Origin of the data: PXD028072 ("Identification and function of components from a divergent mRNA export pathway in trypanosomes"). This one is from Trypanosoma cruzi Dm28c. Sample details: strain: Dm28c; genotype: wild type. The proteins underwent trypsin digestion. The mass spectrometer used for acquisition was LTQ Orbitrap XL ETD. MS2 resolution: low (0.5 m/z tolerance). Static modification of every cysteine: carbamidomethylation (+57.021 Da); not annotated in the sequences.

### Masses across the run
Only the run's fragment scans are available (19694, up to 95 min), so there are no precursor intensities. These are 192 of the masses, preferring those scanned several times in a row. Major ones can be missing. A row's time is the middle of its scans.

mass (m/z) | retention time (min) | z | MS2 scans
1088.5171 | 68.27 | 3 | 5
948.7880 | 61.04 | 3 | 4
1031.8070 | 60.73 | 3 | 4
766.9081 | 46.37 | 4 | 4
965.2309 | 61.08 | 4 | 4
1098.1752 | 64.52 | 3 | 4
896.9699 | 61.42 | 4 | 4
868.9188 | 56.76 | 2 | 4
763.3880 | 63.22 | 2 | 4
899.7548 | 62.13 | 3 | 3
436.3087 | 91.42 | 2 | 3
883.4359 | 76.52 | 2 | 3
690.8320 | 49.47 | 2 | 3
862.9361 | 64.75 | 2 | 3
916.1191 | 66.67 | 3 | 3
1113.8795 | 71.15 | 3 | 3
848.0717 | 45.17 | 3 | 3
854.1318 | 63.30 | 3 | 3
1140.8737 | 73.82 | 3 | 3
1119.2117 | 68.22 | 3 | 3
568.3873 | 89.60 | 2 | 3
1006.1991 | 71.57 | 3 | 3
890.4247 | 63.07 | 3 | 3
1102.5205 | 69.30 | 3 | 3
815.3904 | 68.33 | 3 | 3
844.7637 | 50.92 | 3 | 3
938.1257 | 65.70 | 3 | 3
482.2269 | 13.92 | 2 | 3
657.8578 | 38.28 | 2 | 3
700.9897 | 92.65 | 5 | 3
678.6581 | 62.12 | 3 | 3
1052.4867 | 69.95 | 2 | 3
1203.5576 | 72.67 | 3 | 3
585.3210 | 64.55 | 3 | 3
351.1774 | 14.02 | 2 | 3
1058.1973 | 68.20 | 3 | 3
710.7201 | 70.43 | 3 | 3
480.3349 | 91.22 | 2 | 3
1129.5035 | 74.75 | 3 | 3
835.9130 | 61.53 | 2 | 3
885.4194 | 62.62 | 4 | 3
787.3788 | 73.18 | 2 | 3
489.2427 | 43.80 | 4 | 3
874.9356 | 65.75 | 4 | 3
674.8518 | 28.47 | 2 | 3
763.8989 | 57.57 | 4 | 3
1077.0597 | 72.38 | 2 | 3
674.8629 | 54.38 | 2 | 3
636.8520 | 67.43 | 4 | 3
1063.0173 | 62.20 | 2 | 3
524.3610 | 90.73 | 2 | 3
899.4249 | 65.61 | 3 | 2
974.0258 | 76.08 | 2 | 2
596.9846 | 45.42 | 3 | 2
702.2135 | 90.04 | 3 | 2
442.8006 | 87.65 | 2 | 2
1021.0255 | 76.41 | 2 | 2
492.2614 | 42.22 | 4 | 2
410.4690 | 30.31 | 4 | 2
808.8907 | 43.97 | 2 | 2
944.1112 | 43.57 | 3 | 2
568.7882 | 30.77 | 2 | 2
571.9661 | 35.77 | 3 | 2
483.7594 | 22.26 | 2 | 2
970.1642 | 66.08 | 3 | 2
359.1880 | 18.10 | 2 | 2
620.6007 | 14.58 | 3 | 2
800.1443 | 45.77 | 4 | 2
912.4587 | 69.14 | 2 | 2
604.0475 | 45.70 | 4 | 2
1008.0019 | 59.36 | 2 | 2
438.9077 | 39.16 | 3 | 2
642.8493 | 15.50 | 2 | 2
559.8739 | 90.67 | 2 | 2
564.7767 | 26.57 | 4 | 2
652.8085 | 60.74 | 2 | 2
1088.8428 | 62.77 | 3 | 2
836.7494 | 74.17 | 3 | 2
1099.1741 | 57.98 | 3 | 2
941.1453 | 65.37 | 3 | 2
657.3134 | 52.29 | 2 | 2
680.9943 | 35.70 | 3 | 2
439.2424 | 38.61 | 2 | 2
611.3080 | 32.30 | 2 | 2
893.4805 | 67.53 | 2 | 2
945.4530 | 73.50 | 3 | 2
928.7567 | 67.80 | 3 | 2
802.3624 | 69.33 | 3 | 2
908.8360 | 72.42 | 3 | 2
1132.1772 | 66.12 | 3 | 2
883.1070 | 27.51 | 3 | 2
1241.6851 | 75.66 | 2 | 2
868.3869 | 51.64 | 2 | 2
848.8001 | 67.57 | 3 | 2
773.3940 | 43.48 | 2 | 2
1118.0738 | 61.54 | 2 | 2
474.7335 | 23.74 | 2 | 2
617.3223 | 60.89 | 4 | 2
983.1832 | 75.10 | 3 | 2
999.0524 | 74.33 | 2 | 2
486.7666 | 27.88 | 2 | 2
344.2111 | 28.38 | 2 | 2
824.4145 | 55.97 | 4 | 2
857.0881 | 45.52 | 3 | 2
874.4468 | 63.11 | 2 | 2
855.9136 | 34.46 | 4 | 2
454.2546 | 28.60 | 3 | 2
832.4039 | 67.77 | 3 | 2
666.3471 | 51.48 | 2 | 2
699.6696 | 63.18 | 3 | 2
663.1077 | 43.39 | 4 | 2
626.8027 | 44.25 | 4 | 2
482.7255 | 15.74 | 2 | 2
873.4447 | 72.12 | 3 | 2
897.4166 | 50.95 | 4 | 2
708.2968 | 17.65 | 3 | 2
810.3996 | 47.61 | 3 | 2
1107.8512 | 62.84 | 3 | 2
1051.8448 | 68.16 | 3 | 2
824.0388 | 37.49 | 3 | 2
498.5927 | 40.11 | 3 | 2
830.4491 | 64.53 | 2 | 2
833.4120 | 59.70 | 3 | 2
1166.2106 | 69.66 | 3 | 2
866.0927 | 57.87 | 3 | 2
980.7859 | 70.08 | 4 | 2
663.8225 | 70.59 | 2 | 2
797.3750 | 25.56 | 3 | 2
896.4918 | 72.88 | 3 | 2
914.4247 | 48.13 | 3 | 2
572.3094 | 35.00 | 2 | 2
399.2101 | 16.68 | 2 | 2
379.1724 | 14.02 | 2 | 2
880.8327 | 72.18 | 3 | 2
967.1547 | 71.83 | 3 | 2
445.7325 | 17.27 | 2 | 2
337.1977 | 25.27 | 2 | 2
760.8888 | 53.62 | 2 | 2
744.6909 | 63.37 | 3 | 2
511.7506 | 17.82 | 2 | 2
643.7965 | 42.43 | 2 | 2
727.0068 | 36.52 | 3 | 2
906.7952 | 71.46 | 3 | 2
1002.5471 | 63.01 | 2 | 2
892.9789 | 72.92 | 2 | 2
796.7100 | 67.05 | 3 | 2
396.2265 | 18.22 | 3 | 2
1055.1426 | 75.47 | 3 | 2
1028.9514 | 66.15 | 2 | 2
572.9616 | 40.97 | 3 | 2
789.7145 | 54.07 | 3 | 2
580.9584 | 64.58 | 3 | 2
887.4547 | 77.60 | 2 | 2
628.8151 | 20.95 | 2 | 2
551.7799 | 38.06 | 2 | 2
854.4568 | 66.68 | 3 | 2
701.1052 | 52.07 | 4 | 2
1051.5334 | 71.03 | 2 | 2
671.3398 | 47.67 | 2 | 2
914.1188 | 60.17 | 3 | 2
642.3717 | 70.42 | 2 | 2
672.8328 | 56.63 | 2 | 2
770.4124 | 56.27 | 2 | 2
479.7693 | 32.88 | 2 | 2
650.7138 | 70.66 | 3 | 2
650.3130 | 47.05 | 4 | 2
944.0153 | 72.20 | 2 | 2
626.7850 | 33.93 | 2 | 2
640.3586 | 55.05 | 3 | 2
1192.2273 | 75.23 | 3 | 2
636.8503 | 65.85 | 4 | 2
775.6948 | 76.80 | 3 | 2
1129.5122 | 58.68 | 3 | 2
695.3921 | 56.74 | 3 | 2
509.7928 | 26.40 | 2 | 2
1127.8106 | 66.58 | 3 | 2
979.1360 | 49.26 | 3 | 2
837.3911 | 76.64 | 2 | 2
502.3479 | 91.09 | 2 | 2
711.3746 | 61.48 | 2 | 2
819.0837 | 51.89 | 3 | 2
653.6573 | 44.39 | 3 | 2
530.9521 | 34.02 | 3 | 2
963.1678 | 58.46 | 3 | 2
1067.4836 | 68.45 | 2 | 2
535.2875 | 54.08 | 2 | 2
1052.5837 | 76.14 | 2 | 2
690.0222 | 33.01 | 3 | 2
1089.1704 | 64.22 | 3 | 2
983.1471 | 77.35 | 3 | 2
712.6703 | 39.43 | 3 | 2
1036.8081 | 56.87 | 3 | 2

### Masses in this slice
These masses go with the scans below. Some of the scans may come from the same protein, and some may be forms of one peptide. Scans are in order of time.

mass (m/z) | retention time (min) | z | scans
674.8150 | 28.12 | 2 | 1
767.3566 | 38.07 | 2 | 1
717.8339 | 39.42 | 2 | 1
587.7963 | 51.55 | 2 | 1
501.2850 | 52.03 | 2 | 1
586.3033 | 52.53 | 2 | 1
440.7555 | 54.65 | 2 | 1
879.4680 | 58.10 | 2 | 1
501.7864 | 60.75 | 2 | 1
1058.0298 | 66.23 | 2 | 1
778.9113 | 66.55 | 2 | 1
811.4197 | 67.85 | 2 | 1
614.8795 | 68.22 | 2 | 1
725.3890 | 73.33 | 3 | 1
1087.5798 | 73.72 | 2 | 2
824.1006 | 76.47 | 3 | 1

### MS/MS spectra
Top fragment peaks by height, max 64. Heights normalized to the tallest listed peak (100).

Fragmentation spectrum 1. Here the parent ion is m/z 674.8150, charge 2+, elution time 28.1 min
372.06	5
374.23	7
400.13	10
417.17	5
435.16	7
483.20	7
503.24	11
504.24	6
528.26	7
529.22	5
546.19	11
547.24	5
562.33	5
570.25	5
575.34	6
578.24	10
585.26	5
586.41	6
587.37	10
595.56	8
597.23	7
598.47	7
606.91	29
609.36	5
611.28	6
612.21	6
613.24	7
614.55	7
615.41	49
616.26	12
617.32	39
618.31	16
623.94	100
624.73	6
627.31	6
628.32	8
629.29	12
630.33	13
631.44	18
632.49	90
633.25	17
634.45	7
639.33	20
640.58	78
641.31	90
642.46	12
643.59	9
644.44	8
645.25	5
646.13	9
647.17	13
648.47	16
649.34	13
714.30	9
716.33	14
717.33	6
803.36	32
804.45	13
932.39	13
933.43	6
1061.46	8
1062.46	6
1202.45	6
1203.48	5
Proposed sequence: SAEEESVNEVQK
Chance of being right: 0.99
Close rivals: none found
Peak labels: y3 374.23, b4-NH3 400.13, b4 417.17, y4 503.24, b5-H2O 528.26, b5 546.19, b5 isotope 547.24, y5 617.32, y5 isotope 618.31, y11^2 631.44, b7-H2O 714.30, y6 716.33, y6 isotope 717.33, y7 803.36, y7 isotope 804.45, y8 932.39, y8 isotope 933.43, y9 1061.46, y9 isotope 1062.46, b11 1202.45, b11 isotope 1203.48

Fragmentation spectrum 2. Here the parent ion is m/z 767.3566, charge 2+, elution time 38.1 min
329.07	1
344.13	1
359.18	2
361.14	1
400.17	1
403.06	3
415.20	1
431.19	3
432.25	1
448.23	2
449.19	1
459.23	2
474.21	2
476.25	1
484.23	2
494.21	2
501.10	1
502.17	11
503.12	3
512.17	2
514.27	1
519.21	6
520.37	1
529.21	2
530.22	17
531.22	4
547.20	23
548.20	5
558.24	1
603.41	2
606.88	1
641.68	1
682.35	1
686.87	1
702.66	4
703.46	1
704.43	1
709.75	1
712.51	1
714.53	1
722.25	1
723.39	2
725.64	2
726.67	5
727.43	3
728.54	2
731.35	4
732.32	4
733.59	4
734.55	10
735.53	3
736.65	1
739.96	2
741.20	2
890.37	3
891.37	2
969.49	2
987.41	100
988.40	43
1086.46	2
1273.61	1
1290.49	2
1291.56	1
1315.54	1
Proposed sequence: FADNVPSAEETEPK
Chance of being right: 0.99
Close rivals: none found
Peak labels: b4-NH3 431.19, b4-NH3 isotope 432.25, b4 448.23, a5 519.21, b5-NH3 530.22, b5-NH3 isotope 531.22, b5 547.20, b5 isotope 548.20, b7 731.35, y6 732.32, y8 890.37, y8 isotope 891.37, y9-H2O 969.49, y9 987.41, y9 isotope 988.40, y10 1086.46

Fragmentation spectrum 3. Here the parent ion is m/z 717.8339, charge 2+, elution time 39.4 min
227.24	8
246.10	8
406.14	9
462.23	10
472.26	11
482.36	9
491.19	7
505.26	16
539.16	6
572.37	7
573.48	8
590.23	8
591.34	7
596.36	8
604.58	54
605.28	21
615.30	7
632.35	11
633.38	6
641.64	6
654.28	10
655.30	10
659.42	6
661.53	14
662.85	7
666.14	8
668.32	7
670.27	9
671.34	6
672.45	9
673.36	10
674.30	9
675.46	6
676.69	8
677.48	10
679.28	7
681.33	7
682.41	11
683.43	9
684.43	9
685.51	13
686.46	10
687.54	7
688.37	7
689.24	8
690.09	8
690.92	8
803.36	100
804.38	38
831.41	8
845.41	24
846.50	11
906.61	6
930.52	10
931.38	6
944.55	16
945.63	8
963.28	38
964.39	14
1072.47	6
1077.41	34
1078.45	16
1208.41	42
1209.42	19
Proposed sequence: IIMNCPDETDVK
Chance of being right: 0.99
Close rivals: none found
Peak labels: b2 227.24, y2 246.10, y4 462.23, b4 472.26, y8^2 482.36, y9^2 539.16, y10^2 604.58, b5-NH3 615.30, b5 632.35, b5 isotope 633.38, y11^2 661.53, y6-H2O 688.37, y6-NH3 689.24, y7 803.36, y7 isotope 804.38, y8 963.28, y8 isotope 964.39, y9 1077.41, y9 isotope 1078.45, y10 1208.41, y10 isotope 1209.42

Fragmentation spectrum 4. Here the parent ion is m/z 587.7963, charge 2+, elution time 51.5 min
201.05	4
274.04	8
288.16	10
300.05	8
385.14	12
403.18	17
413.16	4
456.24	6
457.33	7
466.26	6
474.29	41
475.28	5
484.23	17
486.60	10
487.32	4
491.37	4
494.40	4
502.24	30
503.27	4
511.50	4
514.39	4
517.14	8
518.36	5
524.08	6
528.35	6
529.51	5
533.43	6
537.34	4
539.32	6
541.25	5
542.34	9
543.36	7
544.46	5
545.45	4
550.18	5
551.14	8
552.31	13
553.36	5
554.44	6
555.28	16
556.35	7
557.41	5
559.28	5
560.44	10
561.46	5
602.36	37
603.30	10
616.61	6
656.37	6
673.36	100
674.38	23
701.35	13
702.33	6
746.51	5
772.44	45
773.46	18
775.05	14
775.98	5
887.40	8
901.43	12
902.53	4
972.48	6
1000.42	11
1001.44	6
Proposed sequence: SDAEVAQWLR
Chance of being right: 0.99
Close rivals: none found
Peak labels: b3 274.04, y2 288.16, b4-H2O 385.14, b4 403.18, y3-H2O 456.24, y3-NH3 457.33, y3 474.29, y3 isotope 475.28, b5-H2O 484.23, b5 502.24, b5 isotope 503.27, b6-H2O 555.28, b6-H2O isotope 556.35, y4 602.36, y4 isotope 603.30, y5-NH3 656.37, y5 673.36, y5 isotope 674.38, b7 701.35, b7 isotope 702.33, y6 772.44, y6 isotope 773.46, b8 887.40, y7 901.43, y7 isotope 902.53, b9 1000.42, b9 isotope 1001.44

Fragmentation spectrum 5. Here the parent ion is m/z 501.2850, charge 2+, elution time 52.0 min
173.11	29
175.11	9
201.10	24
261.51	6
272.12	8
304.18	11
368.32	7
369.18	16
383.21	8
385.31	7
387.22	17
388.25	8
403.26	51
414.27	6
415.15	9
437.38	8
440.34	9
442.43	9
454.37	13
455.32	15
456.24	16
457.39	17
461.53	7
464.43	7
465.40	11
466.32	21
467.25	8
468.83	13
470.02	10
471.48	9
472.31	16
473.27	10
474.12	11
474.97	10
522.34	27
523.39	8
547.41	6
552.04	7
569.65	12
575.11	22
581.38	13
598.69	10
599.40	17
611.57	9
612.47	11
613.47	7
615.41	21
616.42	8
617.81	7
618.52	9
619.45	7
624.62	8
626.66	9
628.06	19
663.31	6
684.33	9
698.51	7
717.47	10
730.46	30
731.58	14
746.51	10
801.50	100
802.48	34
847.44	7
Proposed sequence: SLADLVVER
Chance of being right: 0.99
Close rivals: none found
Peak labels: a2 173.11, y1 175.11, b2 201.10, b3 272.12, y2 304.18, b4-H2O 369.18, y3-H2O 385.31, b4 387.22, y3 403.26, a5 472.31, b6-H2O 581.38, b6 599.40, y5 615.41, y5 isotope 616.42, b7 698.51, y6 730.46, y6 isotope 731.58, y7 801.50, y7 isotope 802.48

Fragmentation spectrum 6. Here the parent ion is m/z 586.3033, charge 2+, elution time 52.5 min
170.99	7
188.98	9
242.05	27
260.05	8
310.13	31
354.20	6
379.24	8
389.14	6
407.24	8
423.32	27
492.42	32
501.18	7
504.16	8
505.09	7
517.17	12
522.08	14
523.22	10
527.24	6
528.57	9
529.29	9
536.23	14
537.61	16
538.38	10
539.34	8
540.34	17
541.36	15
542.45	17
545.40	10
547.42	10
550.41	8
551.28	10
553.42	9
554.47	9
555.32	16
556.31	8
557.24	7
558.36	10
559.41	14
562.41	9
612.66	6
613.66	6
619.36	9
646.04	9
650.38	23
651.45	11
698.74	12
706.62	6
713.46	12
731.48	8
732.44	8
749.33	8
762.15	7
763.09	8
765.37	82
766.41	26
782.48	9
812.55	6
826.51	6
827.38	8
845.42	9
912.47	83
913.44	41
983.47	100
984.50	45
Proposed sequence: STAFDNILYK
Chance of being right: 0.99
Close rivals: none found
Peak labels: b2-H2O 170.99, b2 188.98, b3-H2O 242.05, b3 260.05, y2 310.13, a4 379.24, b4-H2O 389.14, b4 407.24, y3 423.32, y8^2 492.42, b5-H2O 504.16, b5 522.08, y4 536.23, y5 650.38, y5 isotope 651.45, b7 749.33, y6 765.37, y6 isotope 766.41, b8-NH3 845.42, y7 912.47, y7 isotope 913.44, y8 983.47, y8 isotope 984.50

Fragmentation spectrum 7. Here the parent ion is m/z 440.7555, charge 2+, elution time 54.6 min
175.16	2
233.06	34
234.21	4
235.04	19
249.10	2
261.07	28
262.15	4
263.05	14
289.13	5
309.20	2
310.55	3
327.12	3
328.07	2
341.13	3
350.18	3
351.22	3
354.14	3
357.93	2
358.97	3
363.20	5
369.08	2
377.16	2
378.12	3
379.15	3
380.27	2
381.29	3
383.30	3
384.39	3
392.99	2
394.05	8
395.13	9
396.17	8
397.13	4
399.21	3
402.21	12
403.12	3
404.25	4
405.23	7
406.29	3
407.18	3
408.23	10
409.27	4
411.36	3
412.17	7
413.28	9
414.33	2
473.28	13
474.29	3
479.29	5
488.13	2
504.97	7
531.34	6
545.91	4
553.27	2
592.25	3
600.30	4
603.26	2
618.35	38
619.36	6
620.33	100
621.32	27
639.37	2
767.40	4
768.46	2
Proposed sequence: LFFALNR
Chance of being right: 0.99
Close rivals: none found
Peak labels: y1 175.16, a2 233.06, b2 261.07, y2 289.13, y3 402.21, y3 isotope 403.12, b3 408.23, y4 473.28, y4 isotope 474.29, b4 479.29, b5 592.25, y5-NH3 603.26, y5 620.33, y5 isotope 621.32, y6 767.40

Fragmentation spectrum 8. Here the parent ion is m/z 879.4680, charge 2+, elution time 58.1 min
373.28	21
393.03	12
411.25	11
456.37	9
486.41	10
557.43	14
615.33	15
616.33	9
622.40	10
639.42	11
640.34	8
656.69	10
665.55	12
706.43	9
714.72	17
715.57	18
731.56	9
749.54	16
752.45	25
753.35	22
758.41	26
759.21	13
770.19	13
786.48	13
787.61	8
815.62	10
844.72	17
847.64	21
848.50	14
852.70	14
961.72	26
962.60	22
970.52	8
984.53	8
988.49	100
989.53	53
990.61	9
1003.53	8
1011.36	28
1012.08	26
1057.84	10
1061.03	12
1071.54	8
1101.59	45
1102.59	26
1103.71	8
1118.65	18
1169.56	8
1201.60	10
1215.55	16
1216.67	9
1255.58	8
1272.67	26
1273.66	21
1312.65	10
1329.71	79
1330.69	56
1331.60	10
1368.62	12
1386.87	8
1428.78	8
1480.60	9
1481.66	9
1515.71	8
Proposed sequence: ELSVGGNLDSNDALILK
Chance of being right: 0.99
Close rivals: none found
Peak labels: y3 373.28, b4-H2O 411.25, y4 486.41, y5 557.43, y13^2 665.55, b8-H2O 752.45, y15^2 758.41, y7 786.48, y7 isotope 787.61, y9-H2O 970.52, y9 988.49, y9 isotope 989.53, y10 1101.59, y10 isotope 1102.59, b12 1201.60, y11 1215.55, y11 isotope 1216.67, b13-NH3 1255.58, y12 1272.67, y12 isotope 1273.66, y13-NH3 1312.65, y13 1329.71, y13 isotope 1330.69, b14-NH3 1368.62, y14 1428.78, y15 1515.71

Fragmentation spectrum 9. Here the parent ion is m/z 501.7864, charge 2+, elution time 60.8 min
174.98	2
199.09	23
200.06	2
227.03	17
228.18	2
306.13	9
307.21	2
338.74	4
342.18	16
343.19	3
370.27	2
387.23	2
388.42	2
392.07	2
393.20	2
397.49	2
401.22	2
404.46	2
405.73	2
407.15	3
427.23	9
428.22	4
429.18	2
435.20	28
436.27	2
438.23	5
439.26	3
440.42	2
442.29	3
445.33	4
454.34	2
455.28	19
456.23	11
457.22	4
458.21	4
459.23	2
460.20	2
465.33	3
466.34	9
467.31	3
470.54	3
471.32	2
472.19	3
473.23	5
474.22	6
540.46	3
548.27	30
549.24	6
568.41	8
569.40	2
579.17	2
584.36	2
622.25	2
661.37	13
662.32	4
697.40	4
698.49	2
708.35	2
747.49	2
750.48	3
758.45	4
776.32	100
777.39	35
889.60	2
Proposed sequence: LIDLLEMR
Chance of being right: 0.99
Close rivals: none found
Peak labels: a2 199.09, b2 227.03, y2 306.13, b3 342.18, a4 427.23, y3 435.20, y3 isotope 436.27, b4 455.28, y4 548.27, y4 isotope 549.24, b5 568.41, b5 isotope 569.40, y5 661.37, y5 isotope 662.32, b6 697.40, b6 isotope 698.49, y6-H2O 758.45, y6 776.32, y6 isotope 777.39, y7 889.60

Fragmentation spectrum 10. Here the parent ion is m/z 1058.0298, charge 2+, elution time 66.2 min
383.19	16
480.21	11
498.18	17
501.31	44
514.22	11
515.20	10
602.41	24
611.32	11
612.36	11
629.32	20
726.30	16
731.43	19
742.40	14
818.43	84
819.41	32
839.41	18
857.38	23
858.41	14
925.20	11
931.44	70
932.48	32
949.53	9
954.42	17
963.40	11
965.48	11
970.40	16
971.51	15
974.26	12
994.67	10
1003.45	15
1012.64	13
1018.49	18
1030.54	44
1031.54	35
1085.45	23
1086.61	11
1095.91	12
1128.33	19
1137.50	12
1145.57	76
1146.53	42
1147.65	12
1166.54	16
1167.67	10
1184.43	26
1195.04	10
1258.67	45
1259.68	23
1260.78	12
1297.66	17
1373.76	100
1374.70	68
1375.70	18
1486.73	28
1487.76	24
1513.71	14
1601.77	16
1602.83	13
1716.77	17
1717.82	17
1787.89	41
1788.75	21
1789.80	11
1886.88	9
Proposed sequence: MPVADDIDLDVLSETPVSAK
Chance of being right: 0.99
Close rivals: none found
Peak labels: y5 501.31, b5 514.22, y6 602.41, b6-H2O 611.32, b6 629.32, y7 731.43, b7 742.40, y8 818.43, y8 isotope 819.41, b8-H2O 839.41, b8 857.38, b8 isotope 858.41, y9 931.44, y9 isotope 932.48, b9 970.40, y10-H2O 1012.64, y10 1030.54, y10 isotope 1031.54, b10 1085.45, b10 isotope 1086.61, y11 1145.57, y11 isotope 1146.53, b11-H2O 1166.54, b11-H2O isotope 1167.67, b11 1184.43, y12 1258.67, y12 isotope 1259.68, b12 1297.66, y13 1373.76, y13 isotope 1374.70, y14 1486.73, y14 isotope 1487.76, b14 1513.71, y15 1601.77, y15 isotope 1602.83, y16 1716.77, y16 isotope 1717.82, y17 1787.89, y17 isotope 1788.75, y18 1886.88

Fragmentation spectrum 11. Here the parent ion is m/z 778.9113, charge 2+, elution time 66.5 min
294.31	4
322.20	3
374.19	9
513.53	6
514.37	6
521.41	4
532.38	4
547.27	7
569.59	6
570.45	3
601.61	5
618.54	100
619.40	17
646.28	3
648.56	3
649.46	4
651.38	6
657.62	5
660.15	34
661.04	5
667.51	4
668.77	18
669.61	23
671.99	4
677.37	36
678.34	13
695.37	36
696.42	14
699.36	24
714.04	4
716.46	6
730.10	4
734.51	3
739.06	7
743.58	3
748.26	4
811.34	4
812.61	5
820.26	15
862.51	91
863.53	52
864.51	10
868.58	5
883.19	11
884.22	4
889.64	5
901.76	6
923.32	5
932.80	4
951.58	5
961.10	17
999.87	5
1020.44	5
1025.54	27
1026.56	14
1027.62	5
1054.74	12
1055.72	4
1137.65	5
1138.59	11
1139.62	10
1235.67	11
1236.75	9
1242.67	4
Proposed sequence: GYTPLYPPFFLNK
Chance of being right: 0.99
Close rivals: none found
Peak labels: b3 322.20, y3 374.19, b5-H2O 514.37, y4 521.41, b5 532.38, y10^2 618.54, y5-NH3 651.38, y11-H2O^2 660.15, y11^2 668.77, b6-H2O 677.37, b6-H2O isotope 678.34, b6 695.37, b6 isotope 696.42, y7 862.51, y7 isotope 863.53, y8 1025.54, y8 isotope 1026.56, y9 1138.59, y9 isotope 1139.62, y10 1235.67, y10 isotope 1236.75

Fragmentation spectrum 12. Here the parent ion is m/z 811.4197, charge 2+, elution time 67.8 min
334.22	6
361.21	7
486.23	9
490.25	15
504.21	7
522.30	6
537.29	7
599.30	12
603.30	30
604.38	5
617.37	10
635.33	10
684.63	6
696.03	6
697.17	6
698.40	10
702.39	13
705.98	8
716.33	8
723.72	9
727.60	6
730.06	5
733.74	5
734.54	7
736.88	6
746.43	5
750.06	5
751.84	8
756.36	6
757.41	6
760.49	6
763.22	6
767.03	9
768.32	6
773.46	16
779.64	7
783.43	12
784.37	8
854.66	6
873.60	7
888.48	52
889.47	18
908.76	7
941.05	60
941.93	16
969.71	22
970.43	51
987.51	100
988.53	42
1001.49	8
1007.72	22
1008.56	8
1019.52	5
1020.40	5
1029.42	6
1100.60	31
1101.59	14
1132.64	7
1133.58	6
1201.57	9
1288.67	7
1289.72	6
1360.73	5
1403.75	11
Proposed sequence: FADSTIVDAVLEVDK
Chance of being right: 0.99
Close rivals: none found
Peak labels: b3 334.22, y3 361.21, y4 490.25, b5-H2O 504.21, b5 522.30, y5 603.30, y5 isotope 604.38, b6-H2O 617.37, b6 635.33, y6 702.39, b7-H2O 716.33, y7-NH3 756.36, y7 773.46, y8 888.48, y8 isotope 889.47, y9 987.51, y9 isotope 988.53, b10-H2O 1001.49, b10 1019.52, y10 1100.60, y10 isotope 1101.59, b11 1132.64, b11 isotope 1133.58, y11 1201.57, y12 1288.67, y12 isotope 1289.72, b13 1360.73, y13 1403.75

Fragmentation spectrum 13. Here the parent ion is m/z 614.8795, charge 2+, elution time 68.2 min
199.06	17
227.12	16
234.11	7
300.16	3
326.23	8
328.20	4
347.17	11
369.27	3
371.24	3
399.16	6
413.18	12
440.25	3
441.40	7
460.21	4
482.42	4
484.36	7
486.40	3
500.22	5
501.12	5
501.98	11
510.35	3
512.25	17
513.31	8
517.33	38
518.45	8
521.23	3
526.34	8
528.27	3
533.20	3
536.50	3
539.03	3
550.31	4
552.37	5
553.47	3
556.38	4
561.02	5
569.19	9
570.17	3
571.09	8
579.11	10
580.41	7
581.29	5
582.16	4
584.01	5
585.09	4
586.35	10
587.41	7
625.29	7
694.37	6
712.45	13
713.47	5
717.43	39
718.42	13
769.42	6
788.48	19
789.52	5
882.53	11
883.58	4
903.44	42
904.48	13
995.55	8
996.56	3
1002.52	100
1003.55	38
Proposed sequence: LIVDAISGLLSK
Chance of being right: 0.99
Close rivals: none found
Peak labels: a2 199.06, b2 227.12, y2 234.11, b3 326.23, y3 347.17, a4 413.18, y4 460.21, a5 484.36, y5-NH3 500.22, y10^2 501.98, b5 512.25, b5 isotope 513.31, y5 517.33, y5 isotope 518.45, y6-H2O 586.35, b6 625.29, b7-H2O 694.37, b7 712.45, b7 isotope 713.47, y7 717.43, y7 isotope 718.42, b8 769.42, y8 788.48, y8 isotope 789.52, b9 882.53, b9 isotope 883.58, y9 903.44, y9 isotope 904.48, b10 995.55, b10 isotope 996.56, y10 1002.52, y10 isotope 1003.55

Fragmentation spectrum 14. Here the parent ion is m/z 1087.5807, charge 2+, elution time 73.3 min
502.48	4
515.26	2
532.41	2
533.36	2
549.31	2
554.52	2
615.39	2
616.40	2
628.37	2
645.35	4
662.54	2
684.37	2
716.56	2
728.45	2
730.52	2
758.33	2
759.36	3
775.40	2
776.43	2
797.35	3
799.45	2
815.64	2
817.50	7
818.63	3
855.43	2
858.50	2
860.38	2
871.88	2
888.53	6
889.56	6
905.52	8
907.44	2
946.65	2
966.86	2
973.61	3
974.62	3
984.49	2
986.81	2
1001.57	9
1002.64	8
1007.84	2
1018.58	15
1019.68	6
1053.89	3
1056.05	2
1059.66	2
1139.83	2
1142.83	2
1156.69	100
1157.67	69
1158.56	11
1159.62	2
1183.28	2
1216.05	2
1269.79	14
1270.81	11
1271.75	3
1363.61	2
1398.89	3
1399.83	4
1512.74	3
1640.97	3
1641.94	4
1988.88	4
Proposed sequence: FLICQNEIPLETTLDVLR
Chance of being right: 0.99
Close rivals: none found
Peak labels: y4 502.48, b5-NH3 645.35, y6 716.56, b6-H2O 758.33, b6-NH3 759.36, b6 776.43, y7 817.50, y7 isotope 818.63, b7-NH3 888.53, b7 905.52, y8 946.65, b8-NH3 1001.57, b8 1018.58, b8 isotope 1019.68, y10 1156.69, y10 isotope 1157.67, y11 1269.79, y11 isotope 1270.81, y12 1398.89, y13 1512.74, y14 1640.97

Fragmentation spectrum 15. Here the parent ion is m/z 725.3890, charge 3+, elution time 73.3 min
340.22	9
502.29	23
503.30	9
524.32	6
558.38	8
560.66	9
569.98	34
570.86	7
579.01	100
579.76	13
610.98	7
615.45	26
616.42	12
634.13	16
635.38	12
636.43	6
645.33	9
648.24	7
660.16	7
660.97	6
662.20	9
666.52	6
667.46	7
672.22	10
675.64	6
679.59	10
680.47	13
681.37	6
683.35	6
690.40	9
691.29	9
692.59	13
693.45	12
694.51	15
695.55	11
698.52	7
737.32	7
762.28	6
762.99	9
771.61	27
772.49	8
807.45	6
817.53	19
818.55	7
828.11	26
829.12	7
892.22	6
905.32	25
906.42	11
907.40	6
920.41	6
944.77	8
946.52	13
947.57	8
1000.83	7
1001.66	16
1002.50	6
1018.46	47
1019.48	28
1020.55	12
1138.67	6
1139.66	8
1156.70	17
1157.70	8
The same neutral mass as scan 14, in a different charge state and at about the same time. The peaks in common include that scan's b7, b8, y4, y7, y8 and y10.
Proposed sequence: FLICQNEIPLETTLDVLR
Chance of being right: 0.90
Close rivals: none found
Peak labels: y4 502.29, y4 isotope 503.30, b9^2 558.38, y10-H2O^2 569.98, y10^2 579.01, y5 615.45, y5 isotope 616.42, y11^2 635.38, b5-NH3 645.33, b5 662.20, b11^2 679.59, b13-H2O^2 771.61, y7 817.53, y7 isotope 818.55, b14-H2O^2 828.11, b7 905.32, b7 isotope 906.42, y8 946.52, y8 isotope 947.57, b8 1018.46, b8 isotope 1019.48, y10-H2O 1138.67, y10-NH3 1139.66, y10 1156.70, y10 isotope 1157.70

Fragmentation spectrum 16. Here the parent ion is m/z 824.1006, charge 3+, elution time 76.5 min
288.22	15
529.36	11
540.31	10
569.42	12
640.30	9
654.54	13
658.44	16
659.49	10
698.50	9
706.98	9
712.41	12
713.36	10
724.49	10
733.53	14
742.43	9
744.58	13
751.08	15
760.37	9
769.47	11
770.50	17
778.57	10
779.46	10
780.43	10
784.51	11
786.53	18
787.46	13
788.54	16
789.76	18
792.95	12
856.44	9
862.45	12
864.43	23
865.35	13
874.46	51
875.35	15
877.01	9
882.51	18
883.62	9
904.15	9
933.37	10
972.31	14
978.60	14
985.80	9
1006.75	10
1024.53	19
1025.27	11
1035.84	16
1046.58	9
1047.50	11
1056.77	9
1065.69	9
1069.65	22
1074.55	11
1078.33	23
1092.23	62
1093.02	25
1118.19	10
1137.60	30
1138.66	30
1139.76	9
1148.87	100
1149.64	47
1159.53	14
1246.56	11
Proposed sequence: LAMPQEVIAALSGDSLSEEQLIR
Chance of being right: 0.99
Close rivals: none found
Peak labels: y2 288.22, y4 529.36, b11^2 569.42, y5 658.44, b15-H2O^2 733.53, b15^2 742.43, b7 or y6-H2O 769.47, y6 787.46, y7-H2O 856.44, b8-H2O 864.43, b8-H2O isotope 865.35, y7 874.46, y7 isotope 875.35, b8 882.51, b8 isotope 883.62, b10 1024.53, y9 1074.55, y20^2 1078.33, b21^2 1092.23, b11 1137.60, b22^2 1148.87, y11 1246.56

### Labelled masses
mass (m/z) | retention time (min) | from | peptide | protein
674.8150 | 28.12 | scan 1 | SAEEESVNEVQK | TOG domain-containing protein (V5BWD5)
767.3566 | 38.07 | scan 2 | FADNVPSAEETEPK | serine--tRNA ligase (V5DSV1)
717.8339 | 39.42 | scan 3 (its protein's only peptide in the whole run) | IIMNCPDETDVK | Putative retrotransposon hot spot (RHS) protein (A0A2V2V0T6) (rests on one peptide)
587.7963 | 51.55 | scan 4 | SDAEVAQWLR | Probable eukaryotic initiation factor 4A (Q4DBF7)
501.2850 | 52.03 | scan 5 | SLADLVVER | AAA ATPase (V5BI42)
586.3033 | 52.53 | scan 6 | STAFDNILYK | Translation initiation factor (V5BGW0)
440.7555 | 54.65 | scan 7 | LFFALNR | Translation initiation factor (V5BGW0)
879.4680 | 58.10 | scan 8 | ELSVGGNLDSNDALILK | Translation initiation factor (V5BGW0)
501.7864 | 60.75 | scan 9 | LIDLLEMR | Probable eukaryotic initiation factor 4A (Q4DBF7)
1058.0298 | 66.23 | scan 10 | MPVADDIDLDVLSETPVSAK | AAA ATPase (V5BI42)
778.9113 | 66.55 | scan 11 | GYTPLYPPFFLNK | serine--tRNA ligase (V5DSV1)
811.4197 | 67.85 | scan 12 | FADSTIVDAVLEVDK | serine--tRNA ligase (V5DSV1)
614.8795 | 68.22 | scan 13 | LIVDAISGLLSK | TOG domain-containing protein (V5BWD5)
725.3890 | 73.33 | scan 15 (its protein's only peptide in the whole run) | FLICQNEIPLETTLDVLR | Ribokinase (V5BXE5) (rests on one peptide)
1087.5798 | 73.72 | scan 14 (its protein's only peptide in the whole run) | FLICQNEIPLETTLDVLR | Ribokinase (V5BXE5) (rests on one peptide)
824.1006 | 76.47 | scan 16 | LAMPQEVIAALSGDSLSEEQLIR | AAA ATPase (V5BI42)

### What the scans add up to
- Scans 1 and 13: 2 peptides of TOG domain-containing protein (TCDM_02382, V5BWD5). These scans cover residues 156-167 and 893-904 of its 1739 residues.
- Scans 2, 11 and 12: 3 peptides of serine--tRNA ligase (TCDM_00585, V5DSV1). These scans cover residues 25-39, 221-233 and 464-477 of its 477 residues.
- Scans 4 and 9: 2 peptides of Probable eukaryotic initiation factor 4A (Tc00.1047053508973.50, Q4DBF7). These scans cover residues 45-54 and 205-212 of its 622 residues.
- Scans 5, 10 and 16: 3 peptides of AAA ATPase (TCDM_05753, V5BI42). These scans cover residues 344-366, 963-971 and 1145-1164 of its 1214 residues.
- Scans 6, 7 and 8: 3 peptides of Translation initiation factor (TCDM_04357, V5BGW0). These scans cover residues 191-197, 249-265 and 271-280 of its 343 residues.